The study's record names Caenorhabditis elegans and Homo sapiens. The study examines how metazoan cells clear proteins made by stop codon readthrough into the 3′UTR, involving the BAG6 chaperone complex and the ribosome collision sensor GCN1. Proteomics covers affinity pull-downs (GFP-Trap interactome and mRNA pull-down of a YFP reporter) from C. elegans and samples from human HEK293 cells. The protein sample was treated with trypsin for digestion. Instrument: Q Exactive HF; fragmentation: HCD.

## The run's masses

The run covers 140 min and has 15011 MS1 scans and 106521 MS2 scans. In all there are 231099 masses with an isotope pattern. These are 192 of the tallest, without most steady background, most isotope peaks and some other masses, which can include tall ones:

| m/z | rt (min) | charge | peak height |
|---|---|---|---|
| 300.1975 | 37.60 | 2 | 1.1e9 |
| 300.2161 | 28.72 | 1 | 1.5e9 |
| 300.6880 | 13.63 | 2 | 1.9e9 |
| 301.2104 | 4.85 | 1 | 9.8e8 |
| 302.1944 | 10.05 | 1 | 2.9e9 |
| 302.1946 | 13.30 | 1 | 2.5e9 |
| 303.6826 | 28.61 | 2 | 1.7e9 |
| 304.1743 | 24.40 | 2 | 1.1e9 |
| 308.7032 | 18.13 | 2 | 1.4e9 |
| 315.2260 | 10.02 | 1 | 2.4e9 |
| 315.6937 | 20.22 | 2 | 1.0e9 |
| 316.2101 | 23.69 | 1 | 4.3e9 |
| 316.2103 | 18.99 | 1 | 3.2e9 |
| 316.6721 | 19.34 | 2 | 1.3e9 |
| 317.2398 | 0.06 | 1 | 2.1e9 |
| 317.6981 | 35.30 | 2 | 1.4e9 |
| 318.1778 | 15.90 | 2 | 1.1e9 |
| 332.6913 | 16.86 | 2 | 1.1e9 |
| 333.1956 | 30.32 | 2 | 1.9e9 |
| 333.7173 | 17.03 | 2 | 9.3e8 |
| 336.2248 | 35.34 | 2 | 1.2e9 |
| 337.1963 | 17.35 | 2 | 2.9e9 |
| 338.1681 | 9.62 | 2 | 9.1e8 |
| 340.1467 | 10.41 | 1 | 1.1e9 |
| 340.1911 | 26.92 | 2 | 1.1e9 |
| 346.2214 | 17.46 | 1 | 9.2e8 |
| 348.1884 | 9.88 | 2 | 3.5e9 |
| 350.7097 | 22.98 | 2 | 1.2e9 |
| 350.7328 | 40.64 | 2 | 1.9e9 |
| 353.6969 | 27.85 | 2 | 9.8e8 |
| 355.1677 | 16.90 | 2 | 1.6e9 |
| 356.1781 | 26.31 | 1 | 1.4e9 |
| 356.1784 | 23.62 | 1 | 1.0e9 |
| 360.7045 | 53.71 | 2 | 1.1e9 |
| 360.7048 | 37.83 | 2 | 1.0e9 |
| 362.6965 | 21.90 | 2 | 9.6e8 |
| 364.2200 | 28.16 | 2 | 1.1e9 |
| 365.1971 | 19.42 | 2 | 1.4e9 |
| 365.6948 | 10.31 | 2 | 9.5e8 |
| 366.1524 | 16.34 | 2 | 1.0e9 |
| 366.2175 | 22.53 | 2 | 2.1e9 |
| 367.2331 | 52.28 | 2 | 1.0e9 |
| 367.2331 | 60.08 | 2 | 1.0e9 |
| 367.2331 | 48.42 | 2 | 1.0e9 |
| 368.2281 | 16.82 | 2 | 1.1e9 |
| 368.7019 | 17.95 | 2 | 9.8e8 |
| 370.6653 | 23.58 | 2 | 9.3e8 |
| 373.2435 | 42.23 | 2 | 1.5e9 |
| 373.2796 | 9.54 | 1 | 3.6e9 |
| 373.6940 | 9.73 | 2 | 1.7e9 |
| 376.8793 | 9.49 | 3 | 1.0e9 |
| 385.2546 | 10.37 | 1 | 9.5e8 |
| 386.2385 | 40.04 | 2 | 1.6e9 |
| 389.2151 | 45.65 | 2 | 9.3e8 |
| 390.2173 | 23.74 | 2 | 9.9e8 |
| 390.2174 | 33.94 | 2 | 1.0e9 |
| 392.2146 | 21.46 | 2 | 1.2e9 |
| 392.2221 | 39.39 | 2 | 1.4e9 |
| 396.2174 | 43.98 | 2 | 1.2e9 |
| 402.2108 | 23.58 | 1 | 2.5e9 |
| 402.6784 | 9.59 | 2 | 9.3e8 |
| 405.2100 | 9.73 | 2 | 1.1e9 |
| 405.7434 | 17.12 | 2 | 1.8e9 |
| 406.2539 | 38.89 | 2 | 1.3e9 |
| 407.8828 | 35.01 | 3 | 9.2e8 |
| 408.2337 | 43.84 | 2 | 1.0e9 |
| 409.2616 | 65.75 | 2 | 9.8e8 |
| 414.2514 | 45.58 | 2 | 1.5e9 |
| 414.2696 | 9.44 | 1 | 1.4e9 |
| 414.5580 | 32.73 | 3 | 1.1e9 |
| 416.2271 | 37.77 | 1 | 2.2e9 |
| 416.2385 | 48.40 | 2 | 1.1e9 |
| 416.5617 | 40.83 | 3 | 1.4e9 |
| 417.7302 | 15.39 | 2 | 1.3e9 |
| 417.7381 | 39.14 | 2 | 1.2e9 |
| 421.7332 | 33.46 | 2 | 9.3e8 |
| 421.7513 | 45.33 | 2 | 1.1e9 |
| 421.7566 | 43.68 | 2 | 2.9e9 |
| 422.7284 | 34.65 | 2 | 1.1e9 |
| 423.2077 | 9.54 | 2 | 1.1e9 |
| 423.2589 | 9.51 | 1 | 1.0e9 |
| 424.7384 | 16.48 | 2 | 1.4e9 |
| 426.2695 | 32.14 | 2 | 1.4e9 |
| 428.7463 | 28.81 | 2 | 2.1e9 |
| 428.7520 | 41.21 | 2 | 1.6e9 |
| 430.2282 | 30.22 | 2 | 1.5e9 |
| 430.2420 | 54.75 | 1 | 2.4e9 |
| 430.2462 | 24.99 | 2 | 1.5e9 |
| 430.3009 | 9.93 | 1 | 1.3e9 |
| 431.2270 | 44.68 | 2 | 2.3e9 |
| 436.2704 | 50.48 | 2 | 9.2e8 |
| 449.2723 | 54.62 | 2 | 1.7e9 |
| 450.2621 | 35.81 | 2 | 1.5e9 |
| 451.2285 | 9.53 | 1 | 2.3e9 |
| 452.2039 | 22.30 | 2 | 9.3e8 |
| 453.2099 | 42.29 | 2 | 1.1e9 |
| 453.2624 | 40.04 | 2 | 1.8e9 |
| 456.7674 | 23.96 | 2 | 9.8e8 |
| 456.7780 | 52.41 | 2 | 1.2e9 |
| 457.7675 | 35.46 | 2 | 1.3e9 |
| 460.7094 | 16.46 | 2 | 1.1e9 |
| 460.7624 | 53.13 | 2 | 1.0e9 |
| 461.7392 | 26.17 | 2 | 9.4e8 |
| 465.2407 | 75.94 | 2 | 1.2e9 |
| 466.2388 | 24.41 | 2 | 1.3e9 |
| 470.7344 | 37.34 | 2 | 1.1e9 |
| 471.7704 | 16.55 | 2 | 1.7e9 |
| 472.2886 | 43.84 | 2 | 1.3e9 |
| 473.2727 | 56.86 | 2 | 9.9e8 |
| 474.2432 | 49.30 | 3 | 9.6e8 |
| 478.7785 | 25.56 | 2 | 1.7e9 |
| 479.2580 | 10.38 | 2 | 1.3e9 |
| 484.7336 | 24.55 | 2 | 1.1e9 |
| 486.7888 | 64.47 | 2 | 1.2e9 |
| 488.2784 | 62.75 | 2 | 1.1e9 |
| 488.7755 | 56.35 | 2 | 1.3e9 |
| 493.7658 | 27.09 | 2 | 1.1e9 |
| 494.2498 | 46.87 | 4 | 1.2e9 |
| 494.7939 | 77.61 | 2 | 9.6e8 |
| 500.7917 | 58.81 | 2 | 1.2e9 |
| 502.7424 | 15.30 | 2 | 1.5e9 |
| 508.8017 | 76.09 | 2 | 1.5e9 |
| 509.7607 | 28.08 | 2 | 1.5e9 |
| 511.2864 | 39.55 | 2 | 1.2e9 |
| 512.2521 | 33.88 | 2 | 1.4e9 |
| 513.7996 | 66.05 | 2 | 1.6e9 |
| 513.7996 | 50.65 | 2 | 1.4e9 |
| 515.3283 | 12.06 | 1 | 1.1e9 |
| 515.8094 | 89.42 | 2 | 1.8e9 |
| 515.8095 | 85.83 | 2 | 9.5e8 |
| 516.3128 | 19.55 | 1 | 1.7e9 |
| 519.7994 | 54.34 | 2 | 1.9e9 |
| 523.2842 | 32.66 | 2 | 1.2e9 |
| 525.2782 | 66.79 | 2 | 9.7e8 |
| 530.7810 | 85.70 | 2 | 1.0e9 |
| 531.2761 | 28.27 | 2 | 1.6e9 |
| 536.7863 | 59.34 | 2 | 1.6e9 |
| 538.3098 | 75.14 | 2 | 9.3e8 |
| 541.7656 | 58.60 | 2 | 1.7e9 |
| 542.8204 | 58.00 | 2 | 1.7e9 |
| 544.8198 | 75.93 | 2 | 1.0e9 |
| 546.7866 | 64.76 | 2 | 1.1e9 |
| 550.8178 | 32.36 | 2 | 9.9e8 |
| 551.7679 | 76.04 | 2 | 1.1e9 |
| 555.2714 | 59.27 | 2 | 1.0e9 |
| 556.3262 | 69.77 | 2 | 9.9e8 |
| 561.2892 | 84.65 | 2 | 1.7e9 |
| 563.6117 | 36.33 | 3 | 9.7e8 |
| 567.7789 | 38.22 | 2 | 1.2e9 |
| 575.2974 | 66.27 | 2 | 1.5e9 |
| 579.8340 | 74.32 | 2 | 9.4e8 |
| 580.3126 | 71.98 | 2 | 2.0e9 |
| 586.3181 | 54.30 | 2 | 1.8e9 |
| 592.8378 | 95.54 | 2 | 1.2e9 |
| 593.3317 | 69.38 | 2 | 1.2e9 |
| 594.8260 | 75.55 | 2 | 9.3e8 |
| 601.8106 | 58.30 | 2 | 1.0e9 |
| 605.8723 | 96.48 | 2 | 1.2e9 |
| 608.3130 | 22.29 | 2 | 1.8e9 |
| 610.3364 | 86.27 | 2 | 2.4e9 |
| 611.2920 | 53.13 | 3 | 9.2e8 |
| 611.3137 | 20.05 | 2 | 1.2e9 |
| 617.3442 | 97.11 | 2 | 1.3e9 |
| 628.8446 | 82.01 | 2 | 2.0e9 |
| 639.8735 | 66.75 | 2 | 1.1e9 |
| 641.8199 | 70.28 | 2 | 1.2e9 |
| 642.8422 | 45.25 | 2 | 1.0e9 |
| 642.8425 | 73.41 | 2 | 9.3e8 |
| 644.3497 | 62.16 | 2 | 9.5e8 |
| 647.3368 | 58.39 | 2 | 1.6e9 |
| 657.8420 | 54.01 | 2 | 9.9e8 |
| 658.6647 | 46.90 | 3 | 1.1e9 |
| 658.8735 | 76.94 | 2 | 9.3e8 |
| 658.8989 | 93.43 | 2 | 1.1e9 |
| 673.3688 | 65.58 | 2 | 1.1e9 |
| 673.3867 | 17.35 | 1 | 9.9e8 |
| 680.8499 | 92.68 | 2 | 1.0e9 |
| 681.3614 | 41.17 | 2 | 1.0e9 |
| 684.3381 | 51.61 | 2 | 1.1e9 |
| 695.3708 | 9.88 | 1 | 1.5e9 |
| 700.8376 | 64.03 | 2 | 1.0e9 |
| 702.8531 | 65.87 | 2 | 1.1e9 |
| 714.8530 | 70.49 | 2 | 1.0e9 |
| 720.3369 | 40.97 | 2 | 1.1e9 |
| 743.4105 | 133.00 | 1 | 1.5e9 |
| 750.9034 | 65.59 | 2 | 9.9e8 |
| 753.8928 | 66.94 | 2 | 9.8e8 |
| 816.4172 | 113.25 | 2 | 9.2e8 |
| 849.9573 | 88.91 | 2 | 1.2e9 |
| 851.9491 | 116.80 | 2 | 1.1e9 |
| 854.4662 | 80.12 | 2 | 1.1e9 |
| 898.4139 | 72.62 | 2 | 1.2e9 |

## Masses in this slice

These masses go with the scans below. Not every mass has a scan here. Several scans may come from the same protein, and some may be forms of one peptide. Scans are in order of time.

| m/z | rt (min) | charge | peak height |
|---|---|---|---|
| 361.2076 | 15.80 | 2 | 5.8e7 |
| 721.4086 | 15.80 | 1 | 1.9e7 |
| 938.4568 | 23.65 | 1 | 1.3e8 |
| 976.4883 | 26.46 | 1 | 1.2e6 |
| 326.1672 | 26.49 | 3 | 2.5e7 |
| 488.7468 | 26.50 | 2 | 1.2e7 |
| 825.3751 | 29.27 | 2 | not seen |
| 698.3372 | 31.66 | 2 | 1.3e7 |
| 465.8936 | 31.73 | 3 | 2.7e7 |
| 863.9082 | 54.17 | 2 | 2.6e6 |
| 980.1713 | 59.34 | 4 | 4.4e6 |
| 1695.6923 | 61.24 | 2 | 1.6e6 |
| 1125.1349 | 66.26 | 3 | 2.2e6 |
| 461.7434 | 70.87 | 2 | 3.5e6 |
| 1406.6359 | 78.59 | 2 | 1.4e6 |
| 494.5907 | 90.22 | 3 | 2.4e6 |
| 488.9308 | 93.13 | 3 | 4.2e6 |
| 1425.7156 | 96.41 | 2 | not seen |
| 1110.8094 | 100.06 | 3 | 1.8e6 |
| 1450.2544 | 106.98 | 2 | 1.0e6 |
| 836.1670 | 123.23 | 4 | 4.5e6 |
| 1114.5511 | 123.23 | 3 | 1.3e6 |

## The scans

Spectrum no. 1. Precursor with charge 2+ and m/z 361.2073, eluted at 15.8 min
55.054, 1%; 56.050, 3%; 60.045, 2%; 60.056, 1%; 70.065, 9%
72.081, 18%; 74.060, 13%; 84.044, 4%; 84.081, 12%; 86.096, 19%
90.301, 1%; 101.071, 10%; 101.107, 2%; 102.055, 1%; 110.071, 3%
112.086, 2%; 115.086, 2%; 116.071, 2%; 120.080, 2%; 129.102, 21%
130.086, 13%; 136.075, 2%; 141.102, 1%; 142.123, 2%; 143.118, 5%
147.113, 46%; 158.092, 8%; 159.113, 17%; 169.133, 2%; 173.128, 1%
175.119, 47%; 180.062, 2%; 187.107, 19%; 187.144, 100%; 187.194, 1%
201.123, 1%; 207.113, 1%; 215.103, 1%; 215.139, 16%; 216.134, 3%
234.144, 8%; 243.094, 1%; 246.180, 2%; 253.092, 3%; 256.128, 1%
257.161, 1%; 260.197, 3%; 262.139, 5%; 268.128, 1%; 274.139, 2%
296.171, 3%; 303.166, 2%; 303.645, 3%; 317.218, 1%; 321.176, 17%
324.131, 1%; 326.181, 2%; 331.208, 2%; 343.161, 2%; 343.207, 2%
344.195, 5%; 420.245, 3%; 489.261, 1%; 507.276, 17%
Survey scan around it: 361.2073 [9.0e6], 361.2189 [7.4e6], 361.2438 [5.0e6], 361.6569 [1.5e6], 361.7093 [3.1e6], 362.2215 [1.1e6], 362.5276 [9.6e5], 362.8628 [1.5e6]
Matches:
1. TLSVSSK (highly likely)
Fragment ions: a2 187.144; y1 147.113; y1-18 129.102; internal-SV 187.107; imm L/I 86.096; imm V 72.081; y3 321.176; y5 507.276; internal-SV-28 159.113; b2 215.139; a1 74.060; y1-17 130.086; imm K-17 84.081; y2 234.144; y2-18 216.134; y4 420.245; imm S 60.045; y3-18 303.166; internal-SVS 274.139; imm K 101.107; internal-LS-28 173.128; internal-LS 201.123; y5-18 489.261; internal-SVS-18 256.128

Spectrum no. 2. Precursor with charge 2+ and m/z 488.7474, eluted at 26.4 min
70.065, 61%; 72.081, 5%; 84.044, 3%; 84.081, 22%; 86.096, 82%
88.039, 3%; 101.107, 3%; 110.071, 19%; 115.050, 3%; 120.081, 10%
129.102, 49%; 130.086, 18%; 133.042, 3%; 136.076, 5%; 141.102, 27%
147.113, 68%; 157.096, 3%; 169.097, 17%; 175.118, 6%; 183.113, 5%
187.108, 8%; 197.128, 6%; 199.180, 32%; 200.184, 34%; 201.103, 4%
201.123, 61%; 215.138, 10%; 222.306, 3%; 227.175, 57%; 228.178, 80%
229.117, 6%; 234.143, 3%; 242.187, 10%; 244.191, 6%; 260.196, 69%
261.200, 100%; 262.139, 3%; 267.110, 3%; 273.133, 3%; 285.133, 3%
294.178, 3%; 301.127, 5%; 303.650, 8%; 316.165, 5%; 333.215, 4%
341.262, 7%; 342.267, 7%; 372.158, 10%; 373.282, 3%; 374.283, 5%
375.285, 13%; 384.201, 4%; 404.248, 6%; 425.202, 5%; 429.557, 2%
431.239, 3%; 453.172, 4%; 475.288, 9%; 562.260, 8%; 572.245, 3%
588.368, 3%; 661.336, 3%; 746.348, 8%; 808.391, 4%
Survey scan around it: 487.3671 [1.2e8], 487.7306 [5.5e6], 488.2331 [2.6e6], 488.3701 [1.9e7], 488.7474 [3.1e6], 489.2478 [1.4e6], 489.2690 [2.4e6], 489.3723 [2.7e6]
Matches:
1. PAFVHYDK (almost certain)
Fragment ions: y1 147.113; imm P 70.065; y1-18 129.102; a2 141.102; imm K-17 84.081; imm H 110.071; y1-17 130.086; b2 169.097; imm F 120.081; y4 562.260; imm Y 136.076; b3 316.165; imm V 72.081; y3 425.202; internal-FVH 384.201; y6 808.391; y2 262.139; imm D 88.039; imm K 101.107

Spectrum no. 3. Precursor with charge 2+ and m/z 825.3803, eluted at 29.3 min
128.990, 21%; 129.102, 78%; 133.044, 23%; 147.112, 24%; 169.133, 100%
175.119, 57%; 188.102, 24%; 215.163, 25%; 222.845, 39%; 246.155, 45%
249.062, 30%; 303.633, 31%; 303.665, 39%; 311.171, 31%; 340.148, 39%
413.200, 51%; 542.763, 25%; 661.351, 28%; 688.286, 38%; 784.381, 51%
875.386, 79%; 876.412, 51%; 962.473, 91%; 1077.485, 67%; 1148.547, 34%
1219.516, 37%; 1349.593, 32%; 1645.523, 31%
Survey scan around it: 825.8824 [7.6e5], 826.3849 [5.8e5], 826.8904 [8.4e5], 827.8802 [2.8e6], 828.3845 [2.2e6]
Matches:
1. KGDSNAN[+0.9840]SDVC[+57.0215]AAALR (highly likely)
Fragment ions: y9 962.473; y10 1077.485; y1 175.119; b7 688.286; y11 1148.547; y13 1349.593; y6 661.351; imm C(cam) 133.044

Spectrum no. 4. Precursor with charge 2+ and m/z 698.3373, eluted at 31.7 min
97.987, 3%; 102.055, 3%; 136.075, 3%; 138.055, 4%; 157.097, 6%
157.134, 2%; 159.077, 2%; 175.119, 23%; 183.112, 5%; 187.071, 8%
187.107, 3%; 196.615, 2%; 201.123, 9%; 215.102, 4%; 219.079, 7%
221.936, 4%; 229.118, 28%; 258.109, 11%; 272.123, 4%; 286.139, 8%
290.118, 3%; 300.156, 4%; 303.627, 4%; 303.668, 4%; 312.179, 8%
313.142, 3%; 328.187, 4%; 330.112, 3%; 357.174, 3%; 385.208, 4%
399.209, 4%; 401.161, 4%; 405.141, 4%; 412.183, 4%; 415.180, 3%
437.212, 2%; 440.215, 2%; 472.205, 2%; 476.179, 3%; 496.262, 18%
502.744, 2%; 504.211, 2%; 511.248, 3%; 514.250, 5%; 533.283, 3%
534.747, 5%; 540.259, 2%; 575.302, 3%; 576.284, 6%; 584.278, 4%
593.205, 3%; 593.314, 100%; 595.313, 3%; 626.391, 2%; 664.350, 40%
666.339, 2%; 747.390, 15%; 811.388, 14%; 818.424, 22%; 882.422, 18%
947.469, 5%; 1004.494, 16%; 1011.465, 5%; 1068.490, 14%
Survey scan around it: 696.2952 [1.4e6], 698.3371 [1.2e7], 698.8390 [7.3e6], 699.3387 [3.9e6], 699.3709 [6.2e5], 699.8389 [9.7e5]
Matches:
1. LDVGEAM[+15.9949]APPSHR (almost certain)
Fragment ions: y5 593.314; y6 664.350; b2 229.118; y1 175.119; y8-64 818.424; y8 882.422; y4 496.262; y10-64 1004.494; y7-64 747.390; y7 811.388; y10 1068.490; internal-GEA 258.109; a2 201.123; y2 312.179; internal-GE 187.071; internal-VGE 286.139; internal-AM[+15.9949] 219.079; internal-VG 157.097; y5-17 576.284; y9-64 947.469; b5 514.250; y10^2+ 534.747; y9 1011.465; y3 399.209; b3 328.187; internal-DVG 272.123; internal-GEAM[+15.9949] 405.141; b4 385.208; internal-DV 215.102; y11^2+ 584.278; internal-VGEA 357.174; internal-DV-28 187.107; y5-18 575.302; imm E 102.055; internal-AM[+15.9949]A 290.118; y10-64^2+ 502.744; precursor-64^2+ 666.339; internal-GE-28 159.077

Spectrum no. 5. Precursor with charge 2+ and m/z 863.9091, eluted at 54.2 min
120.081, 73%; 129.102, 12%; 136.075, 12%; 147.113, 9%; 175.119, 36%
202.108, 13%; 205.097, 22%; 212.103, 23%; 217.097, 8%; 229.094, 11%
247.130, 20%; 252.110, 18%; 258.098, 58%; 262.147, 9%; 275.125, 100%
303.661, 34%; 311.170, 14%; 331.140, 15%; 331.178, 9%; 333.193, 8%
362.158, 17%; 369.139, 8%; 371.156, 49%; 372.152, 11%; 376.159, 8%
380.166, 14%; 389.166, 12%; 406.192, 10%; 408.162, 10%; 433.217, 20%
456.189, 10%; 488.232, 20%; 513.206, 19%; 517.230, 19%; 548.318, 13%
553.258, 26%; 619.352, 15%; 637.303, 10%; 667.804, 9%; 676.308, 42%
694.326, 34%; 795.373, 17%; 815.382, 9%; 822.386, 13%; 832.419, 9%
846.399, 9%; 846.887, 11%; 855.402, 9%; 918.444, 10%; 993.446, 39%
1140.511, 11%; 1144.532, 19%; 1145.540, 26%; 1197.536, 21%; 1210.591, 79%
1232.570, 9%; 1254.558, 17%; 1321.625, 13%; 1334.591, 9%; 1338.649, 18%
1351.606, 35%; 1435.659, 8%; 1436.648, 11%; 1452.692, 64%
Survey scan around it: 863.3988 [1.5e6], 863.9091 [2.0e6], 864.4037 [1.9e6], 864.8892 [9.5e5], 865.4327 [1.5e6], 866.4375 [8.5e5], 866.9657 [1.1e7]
Matches: unassigned

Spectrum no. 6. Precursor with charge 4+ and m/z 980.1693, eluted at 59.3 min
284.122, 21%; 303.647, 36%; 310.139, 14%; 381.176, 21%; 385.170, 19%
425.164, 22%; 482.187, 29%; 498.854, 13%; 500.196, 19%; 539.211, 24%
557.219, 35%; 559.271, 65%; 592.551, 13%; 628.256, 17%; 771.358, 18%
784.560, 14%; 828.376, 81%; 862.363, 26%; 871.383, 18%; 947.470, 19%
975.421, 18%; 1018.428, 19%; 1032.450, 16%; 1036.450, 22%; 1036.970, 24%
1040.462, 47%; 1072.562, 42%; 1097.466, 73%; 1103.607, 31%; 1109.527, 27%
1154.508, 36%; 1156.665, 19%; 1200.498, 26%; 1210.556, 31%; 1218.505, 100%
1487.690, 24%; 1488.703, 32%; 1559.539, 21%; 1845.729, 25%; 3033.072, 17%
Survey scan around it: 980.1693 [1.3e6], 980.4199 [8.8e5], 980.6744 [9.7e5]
Matches:
1. EELRGGGGDM[+15.9949]AEPSEAGDAPPDDGPPGELGPDGPDGPEEK isolated at M+1 (highly likely)
Fragment ions: b12 1218.505; y8 828.376; y11 1097.466; y5 559.271; y10 1040.462; b12-64 1154.508; internal-PSEAGD 557.219; y12 1210.556; internal-PPDDG 482.187; b12-18 1200.498; b19 1845.729; internal-PDGPDG 539.211; internal-PPDD 425.164; y21^2+ 1036.450; internal-DAPP 381.176; internal-DAP 284.122; internal-AEPS 385.170; b10 1018.428; b9 871.383; y7 771.358; precursor-18^4+ 975.421; internal-PPD 310.139

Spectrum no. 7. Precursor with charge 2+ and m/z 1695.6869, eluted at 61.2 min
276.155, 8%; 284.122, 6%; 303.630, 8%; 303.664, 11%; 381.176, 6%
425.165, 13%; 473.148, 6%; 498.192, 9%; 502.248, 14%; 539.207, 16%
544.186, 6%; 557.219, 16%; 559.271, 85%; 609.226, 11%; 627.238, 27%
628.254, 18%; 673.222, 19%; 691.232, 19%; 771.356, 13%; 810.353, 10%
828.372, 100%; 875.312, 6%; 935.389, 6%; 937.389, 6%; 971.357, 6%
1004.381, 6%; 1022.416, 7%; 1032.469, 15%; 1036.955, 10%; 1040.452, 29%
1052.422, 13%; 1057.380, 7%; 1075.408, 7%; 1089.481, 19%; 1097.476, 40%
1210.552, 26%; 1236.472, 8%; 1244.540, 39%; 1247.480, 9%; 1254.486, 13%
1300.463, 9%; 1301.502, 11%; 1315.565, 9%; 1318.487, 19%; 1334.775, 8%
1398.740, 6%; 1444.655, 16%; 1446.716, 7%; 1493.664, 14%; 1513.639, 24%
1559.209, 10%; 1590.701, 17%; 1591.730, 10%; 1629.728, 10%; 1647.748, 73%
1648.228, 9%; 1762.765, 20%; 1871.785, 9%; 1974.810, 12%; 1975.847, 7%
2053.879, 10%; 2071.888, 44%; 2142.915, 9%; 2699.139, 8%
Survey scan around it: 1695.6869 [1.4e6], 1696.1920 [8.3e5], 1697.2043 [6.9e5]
Matches:
1. GGGGDM[+15.9949]AEPSEAGDAPPDDGPPGELGPDGPDGPEEK isolated at M+1 (almost certain)
Fragment ions: y8 828.372; y5 559.271; y17 1647.748; y21 2071.888; y11 1097.476; y10 1040.452; b8-64 627.238; y12 1210.552; y18 1762.765; b8-18 673.222; b8 691.232; b15 1318.487; y16 1590.701; internal-PDGPDG 539.207; internal-PSEAGD 557.219; y15 1493.664; y4 502.248; y7 771.356; internal-PPDD 425.165; b15-64 1254.486; y17-18 1629.728; y21-18 2053.879; y8-18 810.353; y22 2142.915; b15-18 1300.463; b7-64 498.192; y28 2699.139; y2 276.155; b12-18 1057.380; b12 1075.408; b7-18 544.186; b11 1004.381; b10 875.312; internal-DAP 284.122; b6-18 473.148; internal-DAPP 381.176

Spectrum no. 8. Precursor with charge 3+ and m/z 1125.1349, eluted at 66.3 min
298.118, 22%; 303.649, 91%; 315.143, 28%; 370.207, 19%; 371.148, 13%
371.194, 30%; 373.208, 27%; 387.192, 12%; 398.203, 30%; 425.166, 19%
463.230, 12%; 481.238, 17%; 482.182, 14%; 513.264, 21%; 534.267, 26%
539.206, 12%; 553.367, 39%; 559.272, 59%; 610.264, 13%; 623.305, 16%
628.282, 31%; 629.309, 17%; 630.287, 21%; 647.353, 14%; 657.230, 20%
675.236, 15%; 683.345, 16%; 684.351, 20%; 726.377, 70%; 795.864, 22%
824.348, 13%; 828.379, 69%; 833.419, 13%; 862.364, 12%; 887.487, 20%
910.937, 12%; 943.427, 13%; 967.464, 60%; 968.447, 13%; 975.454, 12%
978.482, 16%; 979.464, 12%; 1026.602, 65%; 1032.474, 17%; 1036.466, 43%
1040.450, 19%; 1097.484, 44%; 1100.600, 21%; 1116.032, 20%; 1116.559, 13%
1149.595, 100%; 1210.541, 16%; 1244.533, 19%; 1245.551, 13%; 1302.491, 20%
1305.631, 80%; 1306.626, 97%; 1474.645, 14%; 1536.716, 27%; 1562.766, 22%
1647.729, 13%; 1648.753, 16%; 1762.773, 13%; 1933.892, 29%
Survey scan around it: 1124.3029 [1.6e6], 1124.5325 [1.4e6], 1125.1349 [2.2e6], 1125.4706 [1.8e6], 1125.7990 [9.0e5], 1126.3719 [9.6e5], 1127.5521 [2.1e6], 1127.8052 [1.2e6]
Matches:
1. GGGGDMAEPSEAGDAPPDDGPPGELGPDGPDGPEEK (highly likely)
Fragment ions: y8 828.379; y5 559.272; y11 1097.484; y21^2+ 1036.466; y16^2+ 795.864; b8-18 657.230; b15 1302.491; y10 1040.450; internal-PPDD 425.166; y12 1210.541; b8 675.236; y17 1647.729; y18 1762.773; y3-18 387.192; internal-PDGPDG 539.206

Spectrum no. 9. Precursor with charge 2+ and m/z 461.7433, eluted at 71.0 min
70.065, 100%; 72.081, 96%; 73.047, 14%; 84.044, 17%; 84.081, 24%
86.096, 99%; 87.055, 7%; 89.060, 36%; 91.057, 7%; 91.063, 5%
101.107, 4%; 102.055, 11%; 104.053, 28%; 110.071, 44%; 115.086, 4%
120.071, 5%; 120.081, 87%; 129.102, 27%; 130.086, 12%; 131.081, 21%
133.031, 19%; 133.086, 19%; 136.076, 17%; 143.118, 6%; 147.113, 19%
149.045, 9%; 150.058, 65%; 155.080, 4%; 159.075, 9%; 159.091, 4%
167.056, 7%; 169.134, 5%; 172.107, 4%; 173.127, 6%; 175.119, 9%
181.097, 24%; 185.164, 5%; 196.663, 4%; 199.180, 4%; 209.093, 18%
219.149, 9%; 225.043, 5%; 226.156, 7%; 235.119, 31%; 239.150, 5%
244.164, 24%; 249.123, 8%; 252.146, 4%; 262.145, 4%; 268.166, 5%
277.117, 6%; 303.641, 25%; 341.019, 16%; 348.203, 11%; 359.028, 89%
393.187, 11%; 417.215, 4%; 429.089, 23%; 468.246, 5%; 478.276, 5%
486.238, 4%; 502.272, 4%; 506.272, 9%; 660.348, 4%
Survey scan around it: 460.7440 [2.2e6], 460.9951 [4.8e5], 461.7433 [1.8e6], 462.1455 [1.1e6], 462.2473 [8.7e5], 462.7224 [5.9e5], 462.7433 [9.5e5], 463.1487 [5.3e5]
Matches:
1. SAPHLPGLM (about even)
Fragment ions: imm P 70.065; imm L/I 86.096; y1 150.058; imm H 110.071; imm M 104.053; a2 131.081; b4 393.187; internal-PHL 348.203; b5 506.272; b2 159.075; internal-LPG 268.166; a5 478.276; internal-PHLPG 502.272; y4 417.215; b7 660.348

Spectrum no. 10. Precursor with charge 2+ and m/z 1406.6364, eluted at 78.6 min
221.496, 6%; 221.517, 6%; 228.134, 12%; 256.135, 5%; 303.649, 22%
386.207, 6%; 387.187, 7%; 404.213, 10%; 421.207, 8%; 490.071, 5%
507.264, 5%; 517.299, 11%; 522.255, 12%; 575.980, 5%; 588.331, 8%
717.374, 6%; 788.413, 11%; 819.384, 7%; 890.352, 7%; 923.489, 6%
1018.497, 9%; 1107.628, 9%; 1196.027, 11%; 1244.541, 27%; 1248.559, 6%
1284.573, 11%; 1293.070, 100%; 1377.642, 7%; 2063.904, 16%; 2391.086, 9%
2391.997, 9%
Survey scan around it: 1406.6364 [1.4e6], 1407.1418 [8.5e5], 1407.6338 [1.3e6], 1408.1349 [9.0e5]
Matches:
1. VQPPPETPAEEEMETETEAEALQEK (highly likely)
Fragment ions: y23^2+ 1293.070; y22^2+ 1244.541; y18 2063.904; b2 228.134; internal-PPPET 522.255; y4 517.299; y21^2+ 1196.027; y23-17^2+ 1284.573; y7 788.413; y3 404.213; b22-17 2391.997; y9 1018.497; y21 2391.086; y5 588.331; internal-PPPE 421.207; y3-17 387.187; y12 1377.642; y3-18 386.207; y6 717.374

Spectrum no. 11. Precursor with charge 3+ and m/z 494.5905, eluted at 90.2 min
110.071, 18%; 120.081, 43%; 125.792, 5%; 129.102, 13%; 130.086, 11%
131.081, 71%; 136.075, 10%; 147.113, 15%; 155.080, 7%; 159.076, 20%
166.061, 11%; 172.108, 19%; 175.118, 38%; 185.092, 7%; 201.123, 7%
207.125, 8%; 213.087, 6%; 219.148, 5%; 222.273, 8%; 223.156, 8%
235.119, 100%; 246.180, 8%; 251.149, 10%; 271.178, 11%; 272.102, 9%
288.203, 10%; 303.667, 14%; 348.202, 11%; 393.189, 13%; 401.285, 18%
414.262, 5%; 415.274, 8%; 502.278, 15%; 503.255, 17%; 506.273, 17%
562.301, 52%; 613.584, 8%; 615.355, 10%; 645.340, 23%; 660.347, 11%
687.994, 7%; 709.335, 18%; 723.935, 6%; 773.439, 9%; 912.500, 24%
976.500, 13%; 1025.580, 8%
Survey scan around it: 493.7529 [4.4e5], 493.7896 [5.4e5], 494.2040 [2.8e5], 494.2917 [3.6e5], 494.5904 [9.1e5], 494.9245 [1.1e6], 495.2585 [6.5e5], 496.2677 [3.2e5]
Matches: none found

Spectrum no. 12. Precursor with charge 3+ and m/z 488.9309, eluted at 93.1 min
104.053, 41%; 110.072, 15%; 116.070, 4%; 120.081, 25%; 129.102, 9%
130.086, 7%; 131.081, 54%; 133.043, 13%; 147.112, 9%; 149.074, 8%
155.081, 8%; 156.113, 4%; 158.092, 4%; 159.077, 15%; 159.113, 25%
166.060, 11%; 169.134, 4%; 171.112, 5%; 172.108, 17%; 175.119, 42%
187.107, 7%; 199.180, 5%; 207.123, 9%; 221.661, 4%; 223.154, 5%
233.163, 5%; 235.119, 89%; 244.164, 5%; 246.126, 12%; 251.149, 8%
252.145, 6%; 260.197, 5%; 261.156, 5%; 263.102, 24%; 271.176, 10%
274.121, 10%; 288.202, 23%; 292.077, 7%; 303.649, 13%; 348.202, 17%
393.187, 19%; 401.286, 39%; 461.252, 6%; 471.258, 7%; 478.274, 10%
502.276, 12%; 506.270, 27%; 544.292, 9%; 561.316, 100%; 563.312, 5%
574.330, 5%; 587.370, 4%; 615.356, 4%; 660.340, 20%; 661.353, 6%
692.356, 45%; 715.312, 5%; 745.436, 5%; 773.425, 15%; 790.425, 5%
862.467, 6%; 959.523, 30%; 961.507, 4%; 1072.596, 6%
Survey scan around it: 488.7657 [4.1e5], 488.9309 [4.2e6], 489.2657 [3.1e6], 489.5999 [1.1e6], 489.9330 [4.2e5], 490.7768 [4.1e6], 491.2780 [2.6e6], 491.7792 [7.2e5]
Matches:
1. SAPHLPGLMC[+57.0215]LLR (almost certain)
Fragment ions: y4 561.316; internal-PH 235.119; a2 131.081; y5 692.356; y1 175.119; imm M 104.053; y3 401.286; y8 959.523; b5 506.270; y2 288.202; b7 660.340; b4 393.187; internal-PHL 348.202; b8 773.425; imm H 110.072; b2 159.077; imm C(cam) 133.043; internal-C[+57.0215]L-28 246.126; internal-PHLPG 502.276; internal-C[+57.0215]L 274.121; y2-17 271.176; a5 478.274; internal-PH-28 207.123; y4-17 544.292; internal-HL 251.149; internal-PG 155.081; internal-MC[+57.0215] 292.077; y7 862.467; y9 1072.596; a8 745.436; internal-HL-28 223.154; internal-GL 171.112; y1-17 158.092; internal-PHLPGL 615.356

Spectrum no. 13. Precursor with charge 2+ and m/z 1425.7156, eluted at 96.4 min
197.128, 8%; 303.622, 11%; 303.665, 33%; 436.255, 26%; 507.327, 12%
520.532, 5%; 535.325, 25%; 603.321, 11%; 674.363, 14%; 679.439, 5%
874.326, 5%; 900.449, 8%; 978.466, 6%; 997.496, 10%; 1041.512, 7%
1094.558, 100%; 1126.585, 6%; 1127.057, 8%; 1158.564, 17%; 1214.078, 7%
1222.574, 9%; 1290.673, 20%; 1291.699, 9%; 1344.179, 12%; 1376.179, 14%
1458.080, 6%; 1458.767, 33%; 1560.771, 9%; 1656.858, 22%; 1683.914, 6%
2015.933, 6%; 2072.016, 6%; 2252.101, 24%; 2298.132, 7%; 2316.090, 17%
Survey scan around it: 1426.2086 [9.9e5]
Matches:
1. VPPLQPM[+15.9949]GPTC[+57.0215]PTPAPVPPPEAPSPFR (almost certain)
Fragment ions: y10 1094.558; y14 1458.767; internal-PPLQ 436.255; b5 535.325; y22-64 2252.101; y16 1656.858; y12 1290.673; y22^2+ 1158.564; y22 2316.090; y26^2+ 1376.179; y6 674.363; a5 507.327; y26-64^2+ 1344.179; y5 603.321; y9 997.496; y23^2+ 1222.574; b15 1560.771; y8 900.449; b2 197.128; y23-17^2+ 1214.078; y22-18 2298.132; y20 2072.016

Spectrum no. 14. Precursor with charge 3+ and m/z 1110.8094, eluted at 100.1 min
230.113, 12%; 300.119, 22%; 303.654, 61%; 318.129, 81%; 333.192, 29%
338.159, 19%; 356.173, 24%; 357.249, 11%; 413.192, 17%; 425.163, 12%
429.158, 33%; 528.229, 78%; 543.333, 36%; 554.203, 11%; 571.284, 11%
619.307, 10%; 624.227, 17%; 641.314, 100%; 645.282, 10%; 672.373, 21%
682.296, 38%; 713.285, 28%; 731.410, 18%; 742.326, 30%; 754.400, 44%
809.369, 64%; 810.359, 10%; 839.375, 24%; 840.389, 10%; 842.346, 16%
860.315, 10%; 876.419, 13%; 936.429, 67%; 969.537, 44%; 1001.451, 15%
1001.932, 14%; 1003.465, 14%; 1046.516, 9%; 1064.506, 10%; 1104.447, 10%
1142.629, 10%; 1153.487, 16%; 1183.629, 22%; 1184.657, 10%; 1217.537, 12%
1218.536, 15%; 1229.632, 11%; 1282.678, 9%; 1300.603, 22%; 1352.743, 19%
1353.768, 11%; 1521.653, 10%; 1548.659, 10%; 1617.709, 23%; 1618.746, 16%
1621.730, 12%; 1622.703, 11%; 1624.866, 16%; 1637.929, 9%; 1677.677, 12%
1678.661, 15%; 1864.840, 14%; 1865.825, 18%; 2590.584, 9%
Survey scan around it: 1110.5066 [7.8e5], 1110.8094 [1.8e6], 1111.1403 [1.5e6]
Matches:
1. EQDDTAAM[+15.9949]LADFIDC[+57.0215]PPDDEKPPPPTEPDS isolated at M+1 (about even)
Fragment ions: y3 318.129; y9 936.429; y15^2+ 809.369; y4-18 429.158; y7 742.326; b7-18 713.285; y8 839.375; y15 1617.709; y3-18 300.119; a2 230.113; y22-18^2+ 1217.537; internal-PPDD 425.163; y6 645.282; internal-PPPPTE 619.307; precursor-18^3+ 1104.447; y10 1064.506; b8-18 860.315; y10-18 1046.516

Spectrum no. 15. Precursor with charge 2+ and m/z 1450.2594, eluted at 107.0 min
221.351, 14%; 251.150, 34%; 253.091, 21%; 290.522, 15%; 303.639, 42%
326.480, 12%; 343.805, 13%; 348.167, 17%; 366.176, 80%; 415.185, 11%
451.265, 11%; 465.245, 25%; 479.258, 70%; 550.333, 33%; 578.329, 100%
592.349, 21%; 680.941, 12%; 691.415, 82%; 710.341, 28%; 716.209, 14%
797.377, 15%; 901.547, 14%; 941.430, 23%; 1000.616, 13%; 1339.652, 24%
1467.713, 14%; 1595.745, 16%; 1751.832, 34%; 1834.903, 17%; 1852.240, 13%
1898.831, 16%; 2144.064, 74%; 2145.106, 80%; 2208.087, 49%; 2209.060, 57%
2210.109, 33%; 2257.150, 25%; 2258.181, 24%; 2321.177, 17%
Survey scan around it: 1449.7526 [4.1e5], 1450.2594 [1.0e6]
Matches:
1. LHDLVLPLVM[+15.9949]GVQQGEVLGSSPYTSSR isolated at M+1 (almost certain)
Fragment ions: b5 578.329; b6 691.415; b3 366.176; b4 479.258; y21 2208.087; y17 1751.832; b2 251.150; a5 550.333; y6 710.341; internal-HDLV 465.245; y13 1339.652; y9 941.430; internal-HD 253.091; b3-18 348.167; y22 2321.177; y15 1595.745; y7 797.377; y14 1467.713; b8 901.547; b9 1000.616; a4 451.265

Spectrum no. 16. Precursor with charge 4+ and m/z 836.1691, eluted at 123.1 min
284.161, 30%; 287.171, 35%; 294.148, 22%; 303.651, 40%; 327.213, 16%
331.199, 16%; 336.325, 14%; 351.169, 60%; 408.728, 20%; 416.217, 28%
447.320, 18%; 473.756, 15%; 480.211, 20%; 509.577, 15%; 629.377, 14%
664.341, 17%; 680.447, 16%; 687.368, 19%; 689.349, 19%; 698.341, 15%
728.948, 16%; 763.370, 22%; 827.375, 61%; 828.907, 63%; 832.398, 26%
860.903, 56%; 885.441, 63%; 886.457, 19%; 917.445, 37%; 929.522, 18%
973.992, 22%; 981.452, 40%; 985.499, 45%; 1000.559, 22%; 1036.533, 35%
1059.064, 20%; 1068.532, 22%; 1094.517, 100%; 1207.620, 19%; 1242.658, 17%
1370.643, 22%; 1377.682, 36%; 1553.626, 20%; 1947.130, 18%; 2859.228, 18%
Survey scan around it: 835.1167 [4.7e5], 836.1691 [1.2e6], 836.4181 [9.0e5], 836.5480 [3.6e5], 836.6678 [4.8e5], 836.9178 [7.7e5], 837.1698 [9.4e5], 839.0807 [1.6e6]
Matches:
1. DISM[+15.9949]NHLPGLLTSLLGLRPEC[+57.0215]EQSALEGM[+15.9949]K (highly likely)
Fragment ions: b10 1094.517; y15-64^2+ 828.907; y16-64^2+ 885.441; b7 827.375; y3 351.169; y15^2+ 860.903; b9 981.452; y16^2+ 917.445; b13-18 1377.682; y3-64 287.171; y4-64 416.217; y14^2+ 832.398; y17^2+ 973.992; y2 294.148; b7-64 763.370; y4 480.211; y7-64 687.368; b11 1207.620; b13-18^2+ 689.349; y6 664.341; internal-GLR 327.213; b13^2+ 698.341

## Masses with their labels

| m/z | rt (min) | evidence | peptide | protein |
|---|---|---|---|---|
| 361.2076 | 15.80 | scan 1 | TLSVSSK | PELP1 |
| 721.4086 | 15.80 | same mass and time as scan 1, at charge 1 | TLSVSSK | PELP1 |
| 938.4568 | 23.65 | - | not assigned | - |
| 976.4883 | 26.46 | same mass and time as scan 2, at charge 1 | PAFVHYDK | PELP1 |
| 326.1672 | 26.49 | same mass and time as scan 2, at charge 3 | PAFVHYDK | PELP1 |
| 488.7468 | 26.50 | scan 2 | PAFVHYDK | PELP1 |
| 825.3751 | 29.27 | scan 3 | KGDSNAN[+0.9840]SDVC[+57.0215]AAALR | PELP1 |
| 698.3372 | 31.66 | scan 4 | LDVGEAM[+15.9949]APPSHR | PELP1 |
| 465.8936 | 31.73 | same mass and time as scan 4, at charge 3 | LDVGEAM[+15.9949]APPSHR | PELP1 |
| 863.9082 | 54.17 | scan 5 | not assigned | - |
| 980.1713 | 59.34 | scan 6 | EELRGGGGDM[+15.9949]AEPSEAGDAPPDDGPPGELGPDGPDGPEEK isolated at M+1 | SNRNP70 |
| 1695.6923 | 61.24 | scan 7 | GGGGDM[+15.9949]AEPSEAGDAPPDDGPPGELGPDGPDGPEEK isolated at M+1 | SNRNP70 |
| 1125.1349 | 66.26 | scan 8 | GGGGDMAEPSEAGDAPPDDGPPGELGPDGPDGPEEK | SNRNP70 |
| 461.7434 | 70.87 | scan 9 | SAPHLPGLM (uncertain) | PELP1, if the peptide is right |
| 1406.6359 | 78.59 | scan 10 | VQPPPETPAEEEMETETEAEALQEK | PELP1 |
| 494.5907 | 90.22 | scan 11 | not assigned | - |
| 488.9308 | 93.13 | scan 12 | SAPHLPGLMC[+57.0215]LLR | PELP1 |
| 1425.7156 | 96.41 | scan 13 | VPPLQPM[+15.9949]GPTC[+57.0215]PTPAPVPPPEAPSPFR | PELP1 |
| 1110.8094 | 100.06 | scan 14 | EQDDTAAM[+15.9949]LADFIDC[+57.0215]PPDDEKPPPPTEPDS isolated at M+1 (uncertain) | PELP1, if the peptide is right |
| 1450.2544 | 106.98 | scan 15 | LHDLVLPLVM[+15.9949]GVQQGEVLGSSPYTSSR isolated at M+1 | PELP1 |
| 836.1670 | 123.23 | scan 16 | DISM[+15.9949]NHLPGLLTSLLGLRPEC[+57.0215]EQSALEGM[+15.9949]K | PELP1 |
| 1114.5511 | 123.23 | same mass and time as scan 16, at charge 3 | DISM[+15.9949]NHLPGLLTSLLGLRPEC[+57.0215]EQSALEGM[+15.9949]K | PELP1 |

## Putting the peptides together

- Scans 1, 2, 3, 4, 10, 12, 13, 15 and 16: 9 peptides of Proline-, glutamic acid- and leucine-rich protein 1 (PELP1, Q8IZL8, Homo sapiens). These scans cover residues 62-74, 171-200, 348-354, 499-527, 548-574, 635-661, 763-770 and 1076-1100 of its 1130 residues. Scans 9 and 14 may belong here too.
- Scans 6, 7 and 8: 2 peptides of U1 small nuclear ribonucleoprotein 70 kDa (SNRNP70, P08621, Homo sapiens). These scans cover residues 307-346 of its 437 residues.